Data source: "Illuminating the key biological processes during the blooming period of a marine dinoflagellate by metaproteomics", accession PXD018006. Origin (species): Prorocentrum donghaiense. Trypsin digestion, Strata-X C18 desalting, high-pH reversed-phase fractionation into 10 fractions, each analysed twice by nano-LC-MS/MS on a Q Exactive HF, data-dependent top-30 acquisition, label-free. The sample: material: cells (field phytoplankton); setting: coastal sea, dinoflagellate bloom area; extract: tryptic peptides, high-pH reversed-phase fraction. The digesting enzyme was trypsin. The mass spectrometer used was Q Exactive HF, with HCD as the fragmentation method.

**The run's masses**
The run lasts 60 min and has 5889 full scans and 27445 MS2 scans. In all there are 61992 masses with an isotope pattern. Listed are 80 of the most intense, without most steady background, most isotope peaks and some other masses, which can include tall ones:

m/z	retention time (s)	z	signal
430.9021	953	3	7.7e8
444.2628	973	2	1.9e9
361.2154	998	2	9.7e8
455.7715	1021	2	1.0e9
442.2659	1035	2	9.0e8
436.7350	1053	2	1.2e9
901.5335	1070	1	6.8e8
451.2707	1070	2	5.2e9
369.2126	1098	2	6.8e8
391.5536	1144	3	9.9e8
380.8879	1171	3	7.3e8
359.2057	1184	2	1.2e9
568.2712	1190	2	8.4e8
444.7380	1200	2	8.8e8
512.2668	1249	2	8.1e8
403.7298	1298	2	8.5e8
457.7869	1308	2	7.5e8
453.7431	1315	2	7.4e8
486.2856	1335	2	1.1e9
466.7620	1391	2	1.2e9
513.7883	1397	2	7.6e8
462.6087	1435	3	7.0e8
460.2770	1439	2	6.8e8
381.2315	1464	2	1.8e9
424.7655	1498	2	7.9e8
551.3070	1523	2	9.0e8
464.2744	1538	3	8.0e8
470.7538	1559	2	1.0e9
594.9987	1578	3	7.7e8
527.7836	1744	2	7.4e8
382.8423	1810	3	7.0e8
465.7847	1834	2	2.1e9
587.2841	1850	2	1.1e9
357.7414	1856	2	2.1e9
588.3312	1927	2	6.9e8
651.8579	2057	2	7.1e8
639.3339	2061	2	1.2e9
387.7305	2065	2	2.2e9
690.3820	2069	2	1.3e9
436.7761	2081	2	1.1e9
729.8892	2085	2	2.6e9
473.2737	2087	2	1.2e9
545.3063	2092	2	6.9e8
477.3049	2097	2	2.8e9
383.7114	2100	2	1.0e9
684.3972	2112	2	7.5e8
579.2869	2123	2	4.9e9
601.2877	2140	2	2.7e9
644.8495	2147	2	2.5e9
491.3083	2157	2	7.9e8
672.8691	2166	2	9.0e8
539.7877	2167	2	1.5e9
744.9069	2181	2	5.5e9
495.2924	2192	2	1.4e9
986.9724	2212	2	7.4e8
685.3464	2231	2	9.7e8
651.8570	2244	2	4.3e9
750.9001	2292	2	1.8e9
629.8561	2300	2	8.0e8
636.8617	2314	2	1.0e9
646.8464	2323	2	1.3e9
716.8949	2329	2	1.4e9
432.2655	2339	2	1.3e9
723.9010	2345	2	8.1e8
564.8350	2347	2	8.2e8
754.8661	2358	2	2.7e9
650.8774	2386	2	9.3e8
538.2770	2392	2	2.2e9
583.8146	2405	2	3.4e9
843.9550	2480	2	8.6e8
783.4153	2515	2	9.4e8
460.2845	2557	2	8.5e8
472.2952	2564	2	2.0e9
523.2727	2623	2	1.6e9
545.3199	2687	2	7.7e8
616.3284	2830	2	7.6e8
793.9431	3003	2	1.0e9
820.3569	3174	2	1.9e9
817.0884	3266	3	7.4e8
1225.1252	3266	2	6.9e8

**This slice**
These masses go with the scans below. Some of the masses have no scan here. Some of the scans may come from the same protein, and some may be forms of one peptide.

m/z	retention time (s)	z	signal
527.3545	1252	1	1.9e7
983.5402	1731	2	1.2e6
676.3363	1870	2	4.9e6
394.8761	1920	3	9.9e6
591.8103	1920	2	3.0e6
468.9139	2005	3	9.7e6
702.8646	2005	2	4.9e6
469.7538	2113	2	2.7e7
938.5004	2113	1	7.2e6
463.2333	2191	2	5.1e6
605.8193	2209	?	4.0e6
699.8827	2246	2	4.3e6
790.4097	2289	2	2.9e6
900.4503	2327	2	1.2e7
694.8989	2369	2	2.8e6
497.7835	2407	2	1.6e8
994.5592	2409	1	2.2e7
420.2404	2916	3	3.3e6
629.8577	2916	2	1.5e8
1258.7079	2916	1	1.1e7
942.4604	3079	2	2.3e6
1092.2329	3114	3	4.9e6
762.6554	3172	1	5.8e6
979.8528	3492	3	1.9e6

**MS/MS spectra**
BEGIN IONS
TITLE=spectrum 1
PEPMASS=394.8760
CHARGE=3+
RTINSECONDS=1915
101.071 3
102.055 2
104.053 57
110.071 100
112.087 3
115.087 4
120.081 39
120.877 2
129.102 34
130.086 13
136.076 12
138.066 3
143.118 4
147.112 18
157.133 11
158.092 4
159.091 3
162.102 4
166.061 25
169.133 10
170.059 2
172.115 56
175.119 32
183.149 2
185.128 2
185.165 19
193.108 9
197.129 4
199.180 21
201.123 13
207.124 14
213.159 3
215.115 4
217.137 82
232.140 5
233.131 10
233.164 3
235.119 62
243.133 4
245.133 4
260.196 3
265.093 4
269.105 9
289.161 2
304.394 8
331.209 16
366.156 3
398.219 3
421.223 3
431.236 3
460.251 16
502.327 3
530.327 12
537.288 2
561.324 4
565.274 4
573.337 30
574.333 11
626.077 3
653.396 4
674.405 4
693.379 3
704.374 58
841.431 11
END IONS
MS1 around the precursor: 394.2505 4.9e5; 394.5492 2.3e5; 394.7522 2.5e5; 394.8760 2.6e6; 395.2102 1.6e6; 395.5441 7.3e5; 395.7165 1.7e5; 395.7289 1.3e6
Call: MLPHMIEVGR
Estimated confidence: very high, 99%
Protein: DSBA-like thioredoxin domain-containing protein (PCOR1329_LOCUS62064, A0ABN9W188, Prorocentrum cordatum)
Fragment ions: 102.06 imm E | 104.05 imm M | 110.07 imm H | 112.09 imm R-NH3 | 158.09 y1-NH3 | 175.12 y1 | 207.12 internal-PH-CO | 215.12 y2-NH3 | 217.14 a2 | 232.14 y2 | 235.12 internal-PH | 243.13 internal-IE | 245.13 b2 | 269.11 internal-HM | 331.21 y3 | 366.16 internal-PHM | 421.22 y7++ | 460.25 y4 | 573.34 y5 | 704.37 y6 | 841.43 y7

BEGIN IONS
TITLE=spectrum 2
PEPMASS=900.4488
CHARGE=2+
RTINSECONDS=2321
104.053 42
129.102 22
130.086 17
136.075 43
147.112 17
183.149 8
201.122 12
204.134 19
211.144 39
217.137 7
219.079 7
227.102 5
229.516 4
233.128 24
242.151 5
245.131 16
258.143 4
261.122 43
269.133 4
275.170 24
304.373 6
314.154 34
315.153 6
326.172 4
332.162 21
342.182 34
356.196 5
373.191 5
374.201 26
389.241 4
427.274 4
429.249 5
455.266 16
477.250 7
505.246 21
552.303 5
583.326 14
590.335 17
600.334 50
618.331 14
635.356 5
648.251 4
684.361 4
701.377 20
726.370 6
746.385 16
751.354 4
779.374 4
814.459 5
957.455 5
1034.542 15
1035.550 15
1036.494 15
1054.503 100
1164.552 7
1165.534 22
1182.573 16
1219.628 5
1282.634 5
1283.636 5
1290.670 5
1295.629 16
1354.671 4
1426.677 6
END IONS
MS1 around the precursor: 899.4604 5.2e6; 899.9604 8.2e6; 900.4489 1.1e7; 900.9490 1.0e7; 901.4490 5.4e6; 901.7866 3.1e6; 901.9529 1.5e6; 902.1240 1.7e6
Call: YPLMLQPSGSSSYLEK
Estimated confidence: very high, 99%
Protein: ER membrane protein complex subunit 7 beta-sandwich domain-containing protein (PCOR1329_LOCUS78257, A0ABN9XMX5, Prorocentrum cordatum)
Fragment ions: 104.05 imm M | 129.10 y1-H2O | 130.09 y1-NH3 | 136.08 imm Y | 147.11 y1 | 183.15 internal-PL-CO | 211.14 internal-PL | 217.14 internal-LM-CO | 233.13 a2 | 242.15 internal-LQ | 245.13 internal-LM | 258.14 y2-H2O | 261.12 b2 | 342.18 internal-PLM | 356.20 b3-H2O | 373.19 internal-MLQ | 374.20 b3 | 389.24 y3 | 455.27 internal-PLML | 477.25 a4 | 505.25 b4 | 552.30 y4 | 583.33 internal-PLMLQ | 590.34 a5 | 618.33 b5 | 726.37 y6 | 746.39 b6 | 957.46 y9 | 1036.49 y10-H2O | 1054.50 y10 | 1164.55 y11-H2O | 1165.53 y11-NH3 | 1182.57 y11 | 1295.63 y12 | 1426.68 y13
Probably co-isolated: ISMLATM[Oxidation]GYITPEVAGK (2+, m/z 899.46): 201.12 b2 | 204.13 y2 | 275.17 y3 | 332.16 b3 | 600.33 y6 | 701.38 y7 | 1034.54 y10 | 1282.63 y12

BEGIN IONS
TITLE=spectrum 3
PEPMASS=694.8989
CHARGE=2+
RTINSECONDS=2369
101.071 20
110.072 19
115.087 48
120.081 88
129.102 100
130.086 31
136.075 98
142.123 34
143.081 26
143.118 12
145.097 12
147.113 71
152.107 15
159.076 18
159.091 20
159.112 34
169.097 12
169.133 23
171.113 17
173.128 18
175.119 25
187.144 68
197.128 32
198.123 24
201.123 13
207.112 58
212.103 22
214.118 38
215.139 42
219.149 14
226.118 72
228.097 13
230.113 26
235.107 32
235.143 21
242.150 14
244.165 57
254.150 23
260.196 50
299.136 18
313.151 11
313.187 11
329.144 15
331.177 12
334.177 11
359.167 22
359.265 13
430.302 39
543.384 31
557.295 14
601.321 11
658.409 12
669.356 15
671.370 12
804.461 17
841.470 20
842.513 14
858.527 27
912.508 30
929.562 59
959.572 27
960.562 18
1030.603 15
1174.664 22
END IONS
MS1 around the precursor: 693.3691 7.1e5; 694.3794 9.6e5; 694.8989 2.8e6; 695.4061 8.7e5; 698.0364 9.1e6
Call: LTGSATSLDLAVLK
Estimated confidence: high, 90%
Protein: EF-hand domain-containing protein (PCOR1329_LOCUS72992, A0ABN9X6W4, Prorocentrum cordatum)
Fragment ions: 129.10 y1-H2O | 130.09 y1-NH3 | 147.11 y1 | 187.14 a2 | 197.13 b2-H2O | 215.14 b2 | 244.17 a3 | 254.15 b3-H2O | 260.20 y2 | 359.27 y3 | 430.30 y4 | 543.38 y5 | 658.41 y6 | 858.53 y8 | 959.57 y9 | 1030.60 y10 | 1174.66 y12

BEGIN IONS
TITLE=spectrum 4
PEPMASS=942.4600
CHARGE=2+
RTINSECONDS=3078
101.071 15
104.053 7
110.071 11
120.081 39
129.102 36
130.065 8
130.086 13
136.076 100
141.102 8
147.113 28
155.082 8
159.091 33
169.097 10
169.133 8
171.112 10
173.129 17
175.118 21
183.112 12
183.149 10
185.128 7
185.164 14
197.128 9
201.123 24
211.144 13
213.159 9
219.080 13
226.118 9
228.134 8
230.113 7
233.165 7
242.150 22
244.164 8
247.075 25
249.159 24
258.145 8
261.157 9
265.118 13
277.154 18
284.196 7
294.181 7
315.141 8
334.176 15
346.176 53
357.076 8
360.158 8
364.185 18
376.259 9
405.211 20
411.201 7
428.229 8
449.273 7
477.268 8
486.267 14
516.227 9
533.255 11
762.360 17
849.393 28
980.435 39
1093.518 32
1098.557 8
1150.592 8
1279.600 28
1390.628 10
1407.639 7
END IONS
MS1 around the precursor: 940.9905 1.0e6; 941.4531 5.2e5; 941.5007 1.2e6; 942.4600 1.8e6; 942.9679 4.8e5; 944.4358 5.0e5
Call: VTYLQWLMSTQQEEK
Estimated confidence: very high, 99%
Protein: Intraflagellar transport protein 122 homolog (PCOR1329_LOCUS51845, A0ABN9UV85, Prorocentrum cordatum)
Fragment ions: 101.07 imm Q | 104.05 imm M | 129.10 y1-H2O | 130.09 y1-NH3 | 136.08 imm Y | 147.11 y1 | 159.09 imm W | 173.13 a2 | 183.11 b2-H2O | 201.12 b2 | 219.08 internal-MS | 230.11 internal-TQ | 242.15 internal-LQ | 249.16 internal-YL-CO | 258.15 y2-H2O | 265.12 internal-TY | 277.15 internal-YL | 346.18 b3-H2O | 364.19 b3 | 405.21 internal-YLQ | 428.23 internal-LQW | 449.27 a4 | 477.27 b4 | 516.23 y4-NH3 | 533.26 y4 | 762.36 y6 | 849.39 y7 | 980.44 y8 | 1093.52 y9 | 1279.60 y10 | 1390.63 y11-NH3

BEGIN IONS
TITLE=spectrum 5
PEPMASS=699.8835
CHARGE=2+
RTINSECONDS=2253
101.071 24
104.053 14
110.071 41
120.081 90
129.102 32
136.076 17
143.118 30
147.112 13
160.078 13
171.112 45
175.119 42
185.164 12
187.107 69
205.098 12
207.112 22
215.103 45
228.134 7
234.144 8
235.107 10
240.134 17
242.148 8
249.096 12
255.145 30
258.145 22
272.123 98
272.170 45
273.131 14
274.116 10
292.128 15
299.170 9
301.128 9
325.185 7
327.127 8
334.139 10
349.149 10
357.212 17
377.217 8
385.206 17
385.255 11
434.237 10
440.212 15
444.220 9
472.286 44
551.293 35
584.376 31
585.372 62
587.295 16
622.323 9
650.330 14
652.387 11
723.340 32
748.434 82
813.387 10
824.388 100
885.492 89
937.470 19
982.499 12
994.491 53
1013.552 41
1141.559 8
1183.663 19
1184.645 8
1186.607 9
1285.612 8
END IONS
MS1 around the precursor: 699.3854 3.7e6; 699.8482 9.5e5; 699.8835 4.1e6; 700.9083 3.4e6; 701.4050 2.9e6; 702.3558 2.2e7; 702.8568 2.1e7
Call: DVGLQHYISLPR via the M+1 peak
Estimated confidence: very high, 99%
Protein: Dynamin-type G domain-containing protein (PCOR1329_LOCUS7105, A0ABN9PYD6, Prorocentrum cordatum)
Fragment ions: 101.07 imm Q | 110.07 imm H | 136.08 imm Y | 143.12 internal-GL-CO | 171.11 internal-GL | 175.12 y1 | 187.11 a2 | 215.10 b2 | 242.15 internal-LQ | 255.15 y2-NH3 | 272.12 b3 | 272.17 y2 | 299.17 internal-GLQ | 301.13 internal-HY | 357.21 a4 | 385.21 b4 | 385.26 y3 | 472.29 y4 | 585.37 y5 | 650.33 b6 | 748.43 y6 | 813.39 b7 | 885.49 y7 | 1013.55 y8 | 1183.66 y10

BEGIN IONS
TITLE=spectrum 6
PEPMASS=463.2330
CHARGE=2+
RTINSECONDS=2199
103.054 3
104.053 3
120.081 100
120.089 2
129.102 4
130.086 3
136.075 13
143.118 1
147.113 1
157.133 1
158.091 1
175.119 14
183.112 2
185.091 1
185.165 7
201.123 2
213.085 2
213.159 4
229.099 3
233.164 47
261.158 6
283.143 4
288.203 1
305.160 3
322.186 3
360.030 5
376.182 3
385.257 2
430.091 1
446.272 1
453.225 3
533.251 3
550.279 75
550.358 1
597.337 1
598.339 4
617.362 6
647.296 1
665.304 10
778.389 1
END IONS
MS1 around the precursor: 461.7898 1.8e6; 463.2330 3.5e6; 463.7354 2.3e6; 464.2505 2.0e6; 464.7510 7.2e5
Call: FIDPMFR
Estimated confidence: very high, 99%
Protein: Uncharacterized protein (PCOR1329_LOCUS26604, A0ABN9S583, Prorocentrum cordatum)
Fragment ions: 104.05 imm M | 120.08 imm F | 158.09 y1-NH3 | 175.12 y1 | 185.09 internal-DP-CO | 213.09 internal-DP | 229.10 internal-PM | 233.16 a2 | 261.16 b2 | 305.16 y2-NH3 | 322.19 y2 | 376.18 b3 | 453.23 y3 | 533.25 y4-NH3 | 550.28 y4 | 647.30 y5-H2O | 665.30 y5 | 778.39 y6

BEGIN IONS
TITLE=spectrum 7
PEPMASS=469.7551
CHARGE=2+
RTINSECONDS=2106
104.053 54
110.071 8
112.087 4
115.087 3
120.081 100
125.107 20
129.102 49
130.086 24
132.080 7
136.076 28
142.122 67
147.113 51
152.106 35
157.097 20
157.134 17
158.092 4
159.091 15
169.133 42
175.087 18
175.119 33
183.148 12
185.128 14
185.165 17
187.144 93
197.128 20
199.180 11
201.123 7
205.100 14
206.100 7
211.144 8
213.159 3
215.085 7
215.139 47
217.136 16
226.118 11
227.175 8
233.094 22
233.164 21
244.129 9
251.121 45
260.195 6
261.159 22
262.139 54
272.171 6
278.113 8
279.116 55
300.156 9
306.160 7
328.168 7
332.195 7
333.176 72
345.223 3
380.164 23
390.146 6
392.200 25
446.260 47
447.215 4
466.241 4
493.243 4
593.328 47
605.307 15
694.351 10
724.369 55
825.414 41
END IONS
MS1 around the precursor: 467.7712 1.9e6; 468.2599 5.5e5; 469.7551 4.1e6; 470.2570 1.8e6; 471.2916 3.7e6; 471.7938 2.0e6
Call: LTMFLADK
Estimated confidence: very high, 99%
Protein: Lysine--tRNA ligase (PCOR1329_LOCUS82900, A0ABN9Y6C6, Prorocentrum cordatum)
Fragment ions: 104.05 imm M | 120.08 imm F | 129.10 y1-H2O | 130.09 y1-NH3 | 147.11 y1 | 157.13 internal-LA-CO | 185.13 internal-LA | 187.14 a2 | 197.13 b2-H2O | 205.10 internal-TM-CO | 215.09 internal-TM-H2O | 215.14 b2 | 233.09 internal-TM | 233.16 internal-FL-CO | 244.13 y2-H2O | 251.12 internal-MF-CO | 261.16 internal-FL | 262.14 y2 | 279.12 internal-MF | 300.16 internal-LAD | 328.17 b3-H2O | 332.20 internal-FLA | 333.18 y3 | 380.16 internal-TMF | 392.20 internal-MFL | 446.26 y4 | 493.24 b4 | 593.33 y5 | 724.37 y6 | 825.41 y7

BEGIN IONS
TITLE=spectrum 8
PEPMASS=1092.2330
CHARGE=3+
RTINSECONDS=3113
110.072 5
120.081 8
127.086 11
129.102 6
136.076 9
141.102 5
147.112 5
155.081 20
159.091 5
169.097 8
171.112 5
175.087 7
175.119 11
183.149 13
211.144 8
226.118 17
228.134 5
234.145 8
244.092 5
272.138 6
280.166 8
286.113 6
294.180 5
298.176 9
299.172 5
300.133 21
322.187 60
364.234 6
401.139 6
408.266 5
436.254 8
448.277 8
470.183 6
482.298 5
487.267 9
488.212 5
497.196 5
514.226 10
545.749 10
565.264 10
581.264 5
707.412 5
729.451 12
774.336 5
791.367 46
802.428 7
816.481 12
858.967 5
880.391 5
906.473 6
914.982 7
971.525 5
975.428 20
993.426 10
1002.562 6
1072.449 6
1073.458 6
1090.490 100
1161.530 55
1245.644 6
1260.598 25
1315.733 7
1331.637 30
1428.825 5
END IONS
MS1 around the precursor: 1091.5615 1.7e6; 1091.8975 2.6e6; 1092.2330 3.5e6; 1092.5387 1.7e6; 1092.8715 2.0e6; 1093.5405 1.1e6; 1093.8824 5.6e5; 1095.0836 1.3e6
Call: no confident match

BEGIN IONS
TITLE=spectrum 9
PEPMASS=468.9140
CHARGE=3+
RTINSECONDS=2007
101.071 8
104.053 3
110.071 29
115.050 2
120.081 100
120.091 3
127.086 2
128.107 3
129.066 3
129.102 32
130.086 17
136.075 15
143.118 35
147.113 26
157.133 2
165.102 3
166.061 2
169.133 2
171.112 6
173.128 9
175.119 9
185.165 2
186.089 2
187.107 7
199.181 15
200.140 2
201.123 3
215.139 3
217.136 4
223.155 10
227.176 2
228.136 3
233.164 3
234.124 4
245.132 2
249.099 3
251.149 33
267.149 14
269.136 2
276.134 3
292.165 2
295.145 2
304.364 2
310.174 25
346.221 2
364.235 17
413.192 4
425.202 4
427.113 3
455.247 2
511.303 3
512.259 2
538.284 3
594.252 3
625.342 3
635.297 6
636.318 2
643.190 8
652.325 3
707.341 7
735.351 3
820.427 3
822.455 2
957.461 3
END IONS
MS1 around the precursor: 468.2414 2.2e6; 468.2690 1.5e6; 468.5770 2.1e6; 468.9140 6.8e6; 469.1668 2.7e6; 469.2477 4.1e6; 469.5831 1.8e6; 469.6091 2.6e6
Call: LHIFGGQNLDYK
Estimated confidence: very high, 99%
Protein: Potassium channel tetramerisation-type BTB domain-containing protein (PCOR1329_LOCUS64916, A0ABN9W857, Prorocentrum cordatum)
Fragment ions: 101.07 imm Q | 110.07 imm H | 115.05 internal-GG | 120.08 imm F | 129.10 y1-H2O | 130.09 y1-NH3 | 136.08 imm Y | 147.11 y1 | 186.09 internal-GQ | 200.14 internal-NL-CO | 223.16 a2 | 228.14 internal-NL | 251.15 b2 | 292.17 y2-H2O | 310.17 y2 | 346.22 b3-H2O | 364.24 b3 | 425.20 y3 | 511.30 b4 | 538.28 y4 | 625.34 b6 | 635.30 y5-NH3 | 652.33 y5

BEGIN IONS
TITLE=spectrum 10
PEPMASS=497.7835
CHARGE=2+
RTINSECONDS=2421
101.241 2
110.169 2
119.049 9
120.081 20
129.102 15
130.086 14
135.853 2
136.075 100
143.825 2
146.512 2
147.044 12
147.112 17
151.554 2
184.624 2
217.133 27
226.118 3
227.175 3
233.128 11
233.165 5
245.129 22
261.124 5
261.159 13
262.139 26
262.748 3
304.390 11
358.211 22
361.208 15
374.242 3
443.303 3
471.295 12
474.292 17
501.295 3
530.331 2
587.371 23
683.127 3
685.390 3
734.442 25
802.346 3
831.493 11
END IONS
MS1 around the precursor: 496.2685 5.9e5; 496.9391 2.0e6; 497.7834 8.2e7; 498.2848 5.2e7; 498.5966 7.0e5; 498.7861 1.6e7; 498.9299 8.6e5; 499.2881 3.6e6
Call: YPFLLVDK
Estimated confidence: very high, 99%
Protein: 3-hydroxyacyl-[acyl-carrier-protein] dehydratase (PCOR1329_LOCUS24154, A0ABN9RXF0, Prorocentrum cordatum)
Fragment ions: 120.08 imm F | 129.10 y1-H2O | 130.09 y1-NH3 | 136.08 imm Y | 147.11 y1 | 217.13 internal-PF-CO | 227.18 internal-LL | 233.13 a2 | 233.17 internal-FL-CO | 245.13 internal-PF | 261.12 b2 | 261.16 internal-FL | 262.14 y2 | 358.21 internal-PFL | 361.21 y3 | 374.24 internal-FLL | 471.30 internal-PFLL | 474.29 y4 | 587.37 y5 | 685.39 internal-PFLLVD | 734.44 y6 | 831.49 y7

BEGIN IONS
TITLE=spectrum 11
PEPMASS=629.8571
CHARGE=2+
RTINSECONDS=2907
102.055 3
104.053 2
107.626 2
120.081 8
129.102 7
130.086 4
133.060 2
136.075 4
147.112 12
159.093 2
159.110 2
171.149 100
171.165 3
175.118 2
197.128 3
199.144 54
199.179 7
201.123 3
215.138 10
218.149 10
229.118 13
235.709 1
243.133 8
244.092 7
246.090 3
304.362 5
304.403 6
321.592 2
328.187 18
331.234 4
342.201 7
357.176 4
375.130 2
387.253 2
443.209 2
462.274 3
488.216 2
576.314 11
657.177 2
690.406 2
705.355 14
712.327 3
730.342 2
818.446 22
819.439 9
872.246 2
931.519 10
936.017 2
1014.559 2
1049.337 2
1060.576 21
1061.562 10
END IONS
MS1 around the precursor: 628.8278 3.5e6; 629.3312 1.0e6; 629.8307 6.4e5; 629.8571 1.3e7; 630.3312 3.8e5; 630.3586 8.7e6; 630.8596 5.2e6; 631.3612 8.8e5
Call: VVELLENMLAK
Estimated confidence: very high, 99%
Protein: a variant or close relative of Uncharacterized protein (PCOR1329_LOCUS19155, A0ABN9RBY0, Prorocentrum cordatum)
Fragment ions: 102.06 imm E | 104.05 imm M | 129.10 y1-H2O | 130.09 y1-NH3 | 147.11 y1 | 171.15 a2 | 199.14 b2 | 201.12 y2-NH3 | 215.14 internal-EL-CO | 218.15 y2 | 229.12 internal-VE | 243.13 internal-EL | 244.09 internal-EN | 246.09 internal-NM | 328.19 b3 | 331.23 y3 | 342.20 internal-VEL | 357.18 internal-LEN | 375.13 internal-ENM | 462.27 y4 | 488.22 internal-LENM | 576.31 y5 | 705.36 y6 | 818.45 y7 | 931.52 y8 | 1060.58 y9

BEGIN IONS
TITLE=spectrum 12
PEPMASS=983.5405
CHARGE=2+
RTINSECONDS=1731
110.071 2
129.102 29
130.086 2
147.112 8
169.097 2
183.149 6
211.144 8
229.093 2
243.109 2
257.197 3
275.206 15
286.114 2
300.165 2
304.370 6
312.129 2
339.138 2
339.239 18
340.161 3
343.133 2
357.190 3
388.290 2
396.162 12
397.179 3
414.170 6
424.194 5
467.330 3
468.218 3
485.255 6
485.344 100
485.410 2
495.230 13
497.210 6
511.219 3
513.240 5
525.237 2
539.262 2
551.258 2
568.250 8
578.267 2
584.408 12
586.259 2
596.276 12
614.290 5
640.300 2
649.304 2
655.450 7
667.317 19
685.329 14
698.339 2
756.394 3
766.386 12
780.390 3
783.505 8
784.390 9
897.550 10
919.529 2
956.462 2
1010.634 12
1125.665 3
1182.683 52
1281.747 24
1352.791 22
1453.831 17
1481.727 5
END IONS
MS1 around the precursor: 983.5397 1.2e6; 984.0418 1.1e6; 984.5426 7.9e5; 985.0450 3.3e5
Call: LGGGGGGASAVGDINGAAVPLKK
Estimated confidence: very high, 98%
Protein: plastoquinol--plastocyanin reductase (PCOR1329_LOCUS63787, A0ABN9W3R8, Prorocentrum cordatum)
Fragment ions: 129.10 y1-H2O | 130.09 y1-NH3 | 147.11 y1 | 183.15 internal-PL-CO | 211.14 internal-PL | 229.09 internal-GGGG | 243.11 internal-NGA | 257.20 y2-H2O | 275.21 y2 | 339.24 internal-PLK | 388.29 y3 | 467.33 y4-H2O | 485.34 y4 | 584.41 y5 | 596.28 b9-H2O | 614.29 b9 | 655.45 y6 | 667.32 b10-H2O | 685.33 b10 | 756.39 a11 | 766.39 b11-H2O | 783.51 y8 | 784.39 b11 | 897.55 y9 | 1010.63 y10 | 1125.67 y11 | 1182.68 y12 | 1281.75 y13 | 1352.79 y14 | 1481.73 b19

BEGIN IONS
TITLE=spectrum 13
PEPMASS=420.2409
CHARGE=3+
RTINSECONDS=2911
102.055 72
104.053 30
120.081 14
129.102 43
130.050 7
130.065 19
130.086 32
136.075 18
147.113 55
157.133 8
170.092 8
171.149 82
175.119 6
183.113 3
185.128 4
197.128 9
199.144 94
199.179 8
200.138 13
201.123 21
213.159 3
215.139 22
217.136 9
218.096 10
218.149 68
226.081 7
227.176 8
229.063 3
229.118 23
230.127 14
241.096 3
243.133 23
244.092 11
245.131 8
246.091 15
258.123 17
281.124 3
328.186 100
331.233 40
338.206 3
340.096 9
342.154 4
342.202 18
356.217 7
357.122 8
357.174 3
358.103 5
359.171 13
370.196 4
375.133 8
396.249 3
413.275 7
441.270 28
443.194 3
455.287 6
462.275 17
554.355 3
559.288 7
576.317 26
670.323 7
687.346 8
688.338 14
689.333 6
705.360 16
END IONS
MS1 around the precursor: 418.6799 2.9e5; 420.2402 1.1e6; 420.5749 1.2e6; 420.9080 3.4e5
Same neutral mass as scan 11, in a different charge state and at about the same time. The peaks in common include that scan's b2, b3, y1, y2, y3, y4, y5 and y6.
Call: VVELLENMLAK
Estimated confidence: very high, 99%
Protein: a variant or close relative of Uncharacterized protein (PCOR1329_LOCUS19155, A0ABN9RBY0, Prorocentrum cordatum)
Fragment ions: 102.06 imm E | 104.05 imm M | 129.10 y1-H2O | 130.09 y1-NH3 | 147.11 y1 | 157.13 internal-LA-CO | 171.15 a2 | 185.13 internal-LA | 199.14 b2 | 199.18 internal-LL-CO | 200.14 y2-H2O | 201.12 y2-NH3 | 215.14 internal-EL-CO | 217.14 internal-ML-CO | 218.10 internal-NM-CO | 218.15 y2 | 226.08 internal-EN-H2O | 227.18 internal-LL | 229.12 internal-VE | 243.13 internal-EL | 244.09 internal-EN | 245.13 internal-ML | 246.09 internal-NM | 328.19 b3 | 331.23 y3 | 338.21 internal-ELL-H2O | 342.20 internal-VEL | 356.22 internal-ELL | 357.12 internal-ENM-H2O | 357.17 internal-LEN | 359.17 internal-NML | 375.13 internal-ENM | 413.28 a4 | 441.27 b4 | 455.29 internal-VELL | 462.28 y4 | 554.36 b5 | 559.29 y5-NH3 | 576.32 y5 | 687.35 y6-H2O | 688.34 y6-NH3 | 705.36 y6

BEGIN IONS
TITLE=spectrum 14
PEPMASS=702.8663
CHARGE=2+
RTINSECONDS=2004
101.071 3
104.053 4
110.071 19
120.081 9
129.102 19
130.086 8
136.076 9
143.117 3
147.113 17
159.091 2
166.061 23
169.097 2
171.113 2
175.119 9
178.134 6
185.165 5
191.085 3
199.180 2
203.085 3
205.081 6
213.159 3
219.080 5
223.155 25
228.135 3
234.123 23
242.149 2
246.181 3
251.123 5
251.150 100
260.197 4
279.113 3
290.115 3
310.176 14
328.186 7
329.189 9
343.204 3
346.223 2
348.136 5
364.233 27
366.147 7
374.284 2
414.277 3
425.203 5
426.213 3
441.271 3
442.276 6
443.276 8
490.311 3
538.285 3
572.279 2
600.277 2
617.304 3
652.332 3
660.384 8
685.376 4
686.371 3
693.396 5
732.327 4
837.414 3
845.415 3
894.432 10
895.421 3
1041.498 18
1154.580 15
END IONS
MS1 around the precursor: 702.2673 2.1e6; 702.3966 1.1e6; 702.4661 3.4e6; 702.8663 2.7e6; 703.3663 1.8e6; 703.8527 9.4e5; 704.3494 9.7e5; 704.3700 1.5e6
Same neutral mass as scan 9, in a different charge state and at about the same time. Shared peaks include that scan's b2, b3, y1, y2, y3, y4 and y5.
Call: LHIFGGQNLDYK
Estimated confidence: very high, 99%
Protein: Potassium channel tetramerisation-type BTB domain-containing protein (PCOR1329_LOCUS64916, A0ABN9W857, Prorocentrum cordatum)
Fragment ions: 101.07 imm Q | 110.07 imm H | 120.08 imm F | 129.10 y1-H2O | 130.09 y1-NH3 | 136.08 imm Y | 147.11 y1 | 223.16 a2 | 228.14 internal-NL | 251.15 b2 | 310.18 y2 | 346.22 b3-H2O | 364.23 b3 | 425.20 y3 | 538.29 y4 | 652.33 y5 | 837.41 y7 | 894.43 y8 | 1041.50 y9 | 1154.58 y10

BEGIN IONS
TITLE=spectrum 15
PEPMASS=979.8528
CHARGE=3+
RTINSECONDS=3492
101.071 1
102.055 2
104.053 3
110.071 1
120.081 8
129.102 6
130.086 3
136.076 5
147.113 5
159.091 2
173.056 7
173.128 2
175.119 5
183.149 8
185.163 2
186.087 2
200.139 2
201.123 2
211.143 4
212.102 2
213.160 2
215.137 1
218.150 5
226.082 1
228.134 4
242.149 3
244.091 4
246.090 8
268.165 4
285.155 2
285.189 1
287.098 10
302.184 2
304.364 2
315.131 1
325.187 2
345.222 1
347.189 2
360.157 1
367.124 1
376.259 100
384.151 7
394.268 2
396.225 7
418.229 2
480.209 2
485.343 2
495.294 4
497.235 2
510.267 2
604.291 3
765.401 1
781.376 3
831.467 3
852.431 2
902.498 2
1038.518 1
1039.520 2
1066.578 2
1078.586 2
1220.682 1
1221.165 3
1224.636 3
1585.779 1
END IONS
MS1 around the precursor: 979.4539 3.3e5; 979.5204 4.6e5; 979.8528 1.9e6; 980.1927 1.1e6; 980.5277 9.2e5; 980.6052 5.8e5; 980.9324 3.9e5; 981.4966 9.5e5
Call: none found

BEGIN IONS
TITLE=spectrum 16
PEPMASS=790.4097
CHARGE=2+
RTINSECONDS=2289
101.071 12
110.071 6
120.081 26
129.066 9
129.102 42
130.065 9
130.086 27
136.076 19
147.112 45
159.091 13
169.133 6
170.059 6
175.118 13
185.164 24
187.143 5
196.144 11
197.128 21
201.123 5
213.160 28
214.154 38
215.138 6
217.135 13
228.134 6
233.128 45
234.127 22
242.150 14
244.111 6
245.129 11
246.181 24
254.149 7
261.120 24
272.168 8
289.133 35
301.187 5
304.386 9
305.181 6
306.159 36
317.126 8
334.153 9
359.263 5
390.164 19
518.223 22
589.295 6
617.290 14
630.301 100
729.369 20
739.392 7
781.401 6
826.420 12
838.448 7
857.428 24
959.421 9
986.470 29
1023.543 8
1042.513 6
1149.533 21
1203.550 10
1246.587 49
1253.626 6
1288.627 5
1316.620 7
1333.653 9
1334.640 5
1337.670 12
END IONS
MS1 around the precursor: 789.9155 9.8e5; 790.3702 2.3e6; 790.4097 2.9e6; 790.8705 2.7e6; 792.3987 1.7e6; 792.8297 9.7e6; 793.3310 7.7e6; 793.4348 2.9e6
Call: QIN[Deamidated]SDDRFPFLVK
Estimated confidence: very low, 35%
Alternatives: Q[Deamidated]INSDDRFPFLVK (very low, 10%); QINSDDRFPFLVK via the M+1 peak (very low, 5%)
Protein: CSD domain-containing protein (PCOR1329_LOCUS69189, A0ABN9WNZ9, Prorocentrum cordatum), if the peptide is right
Fragment ions (top candidate): 101.07 a1 | 120.08 imm F | 129.10 y1-H2O | 130.09 y1-NH3 | 147.11 y1 | 214.15 a2 | 242.15 b2 | 246.18 y2 | 359.26 y3 | 781.40 precursor-H2O++ | 959.42 b8-H2O | 1203.55 b10-H2O | 1316.62 b11-H2O | 1334.64 b11

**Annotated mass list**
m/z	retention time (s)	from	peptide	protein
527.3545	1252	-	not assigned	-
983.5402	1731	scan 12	LGGGGGGASAVGDINGAAVPLKK	plastoquinol--plastocyanin reductase (A0ABN9W3R8)
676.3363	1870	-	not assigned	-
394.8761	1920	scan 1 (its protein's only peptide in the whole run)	MLPHMIEVGR	DSBA-like thioredoxin domain-containing protein (A0ABN9W188) (rests on one peptide)
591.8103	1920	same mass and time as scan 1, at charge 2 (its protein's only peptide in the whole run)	MLPHMIEVGR	DSBA-like thioredoxin domain-containing protein (A0ABN9W188) (rests on one peptide)
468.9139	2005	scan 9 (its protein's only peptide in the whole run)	LHIFGGQNLDYK	Potassium channel tetramerisation-type BTB domain-containing protein (A0ABN9W857) (rests on one peptide)
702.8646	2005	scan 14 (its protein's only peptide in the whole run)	LHIFGGQNLDYK	Potassium channel tetramerisation-type BTB domain-containing protein (A0ABN9W857) (rests on one peptide)
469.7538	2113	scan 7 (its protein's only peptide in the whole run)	LTMFLADK	Lysine--tRNA ligase (A0ABN9Y6C6) (rests on one peptide)
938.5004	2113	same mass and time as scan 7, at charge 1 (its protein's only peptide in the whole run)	LTMFLADK	Lysine--tRNA ligase (A0ABN9Y6C6) (rests on one peptide)
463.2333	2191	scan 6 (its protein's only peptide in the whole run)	FIDPMFR	Uncharacterized protein (A0ABN9S583) (rests on one peptide)
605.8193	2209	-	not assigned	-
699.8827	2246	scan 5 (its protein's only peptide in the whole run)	DVGLQHYISLPR via the M+1 peak	Dynamin-type G domain-containing protein (A0ABN9PYD6) (rests on one peptide)
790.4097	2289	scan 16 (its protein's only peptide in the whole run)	QIN[Deamidated]SDDRFPFLVK (only a guess)	CSD domain-containing protein (A0ABN9WNZ9), if the peptide is right (rests on one peptide)
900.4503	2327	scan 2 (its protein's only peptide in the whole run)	YPLMLQPSGSSSYLEK	ER membrane protein complex subunit 7 beta-sandwich domain-containing protein (A0ABN9XMX5) (rests on one peptide)
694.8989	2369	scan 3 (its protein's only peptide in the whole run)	LTGSATSLDLAVLK	EF-hand domain-containing protein (A0ABN9X6W4) (rests on one peptide)
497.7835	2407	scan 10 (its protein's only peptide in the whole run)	YPFLLVDK	3-hydroxyacyl-[acyl-carrier-protein] dehydratase (A0ABN9RXF0) (rests on one peptide)
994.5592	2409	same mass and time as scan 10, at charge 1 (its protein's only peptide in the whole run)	YPFLLVDK	3-hydroxyacyl-[acyl-carrier-protein] dehydratase (A0ABN9RXF0) (rests on one peptide)
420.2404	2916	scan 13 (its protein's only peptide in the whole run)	VVELLENMLAK	a variant or close relative of Uncharacterized protein (A0ABN9RBY0) (rests on one peptide)
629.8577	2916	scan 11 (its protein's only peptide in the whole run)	VVELLENMLAK	a variant or close relative of Uncharacterized protein (A0ABN9RBY0) (rests on one peptide)
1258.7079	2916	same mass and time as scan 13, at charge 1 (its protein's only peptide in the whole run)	VVELLENMLAK	a variant or close relative of Uncharacterized protein (A0ABN9RBY0) (rests on one peptide)
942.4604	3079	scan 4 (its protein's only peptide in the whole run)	VTYLQWLMSTQQEEK	Intraflagellar transport protein 122 homolog (A0ABN9UV85) (rests on one peptide)
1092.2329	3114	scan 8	not assigned	-
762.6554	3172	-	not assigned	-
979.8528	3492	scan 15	not assigned	-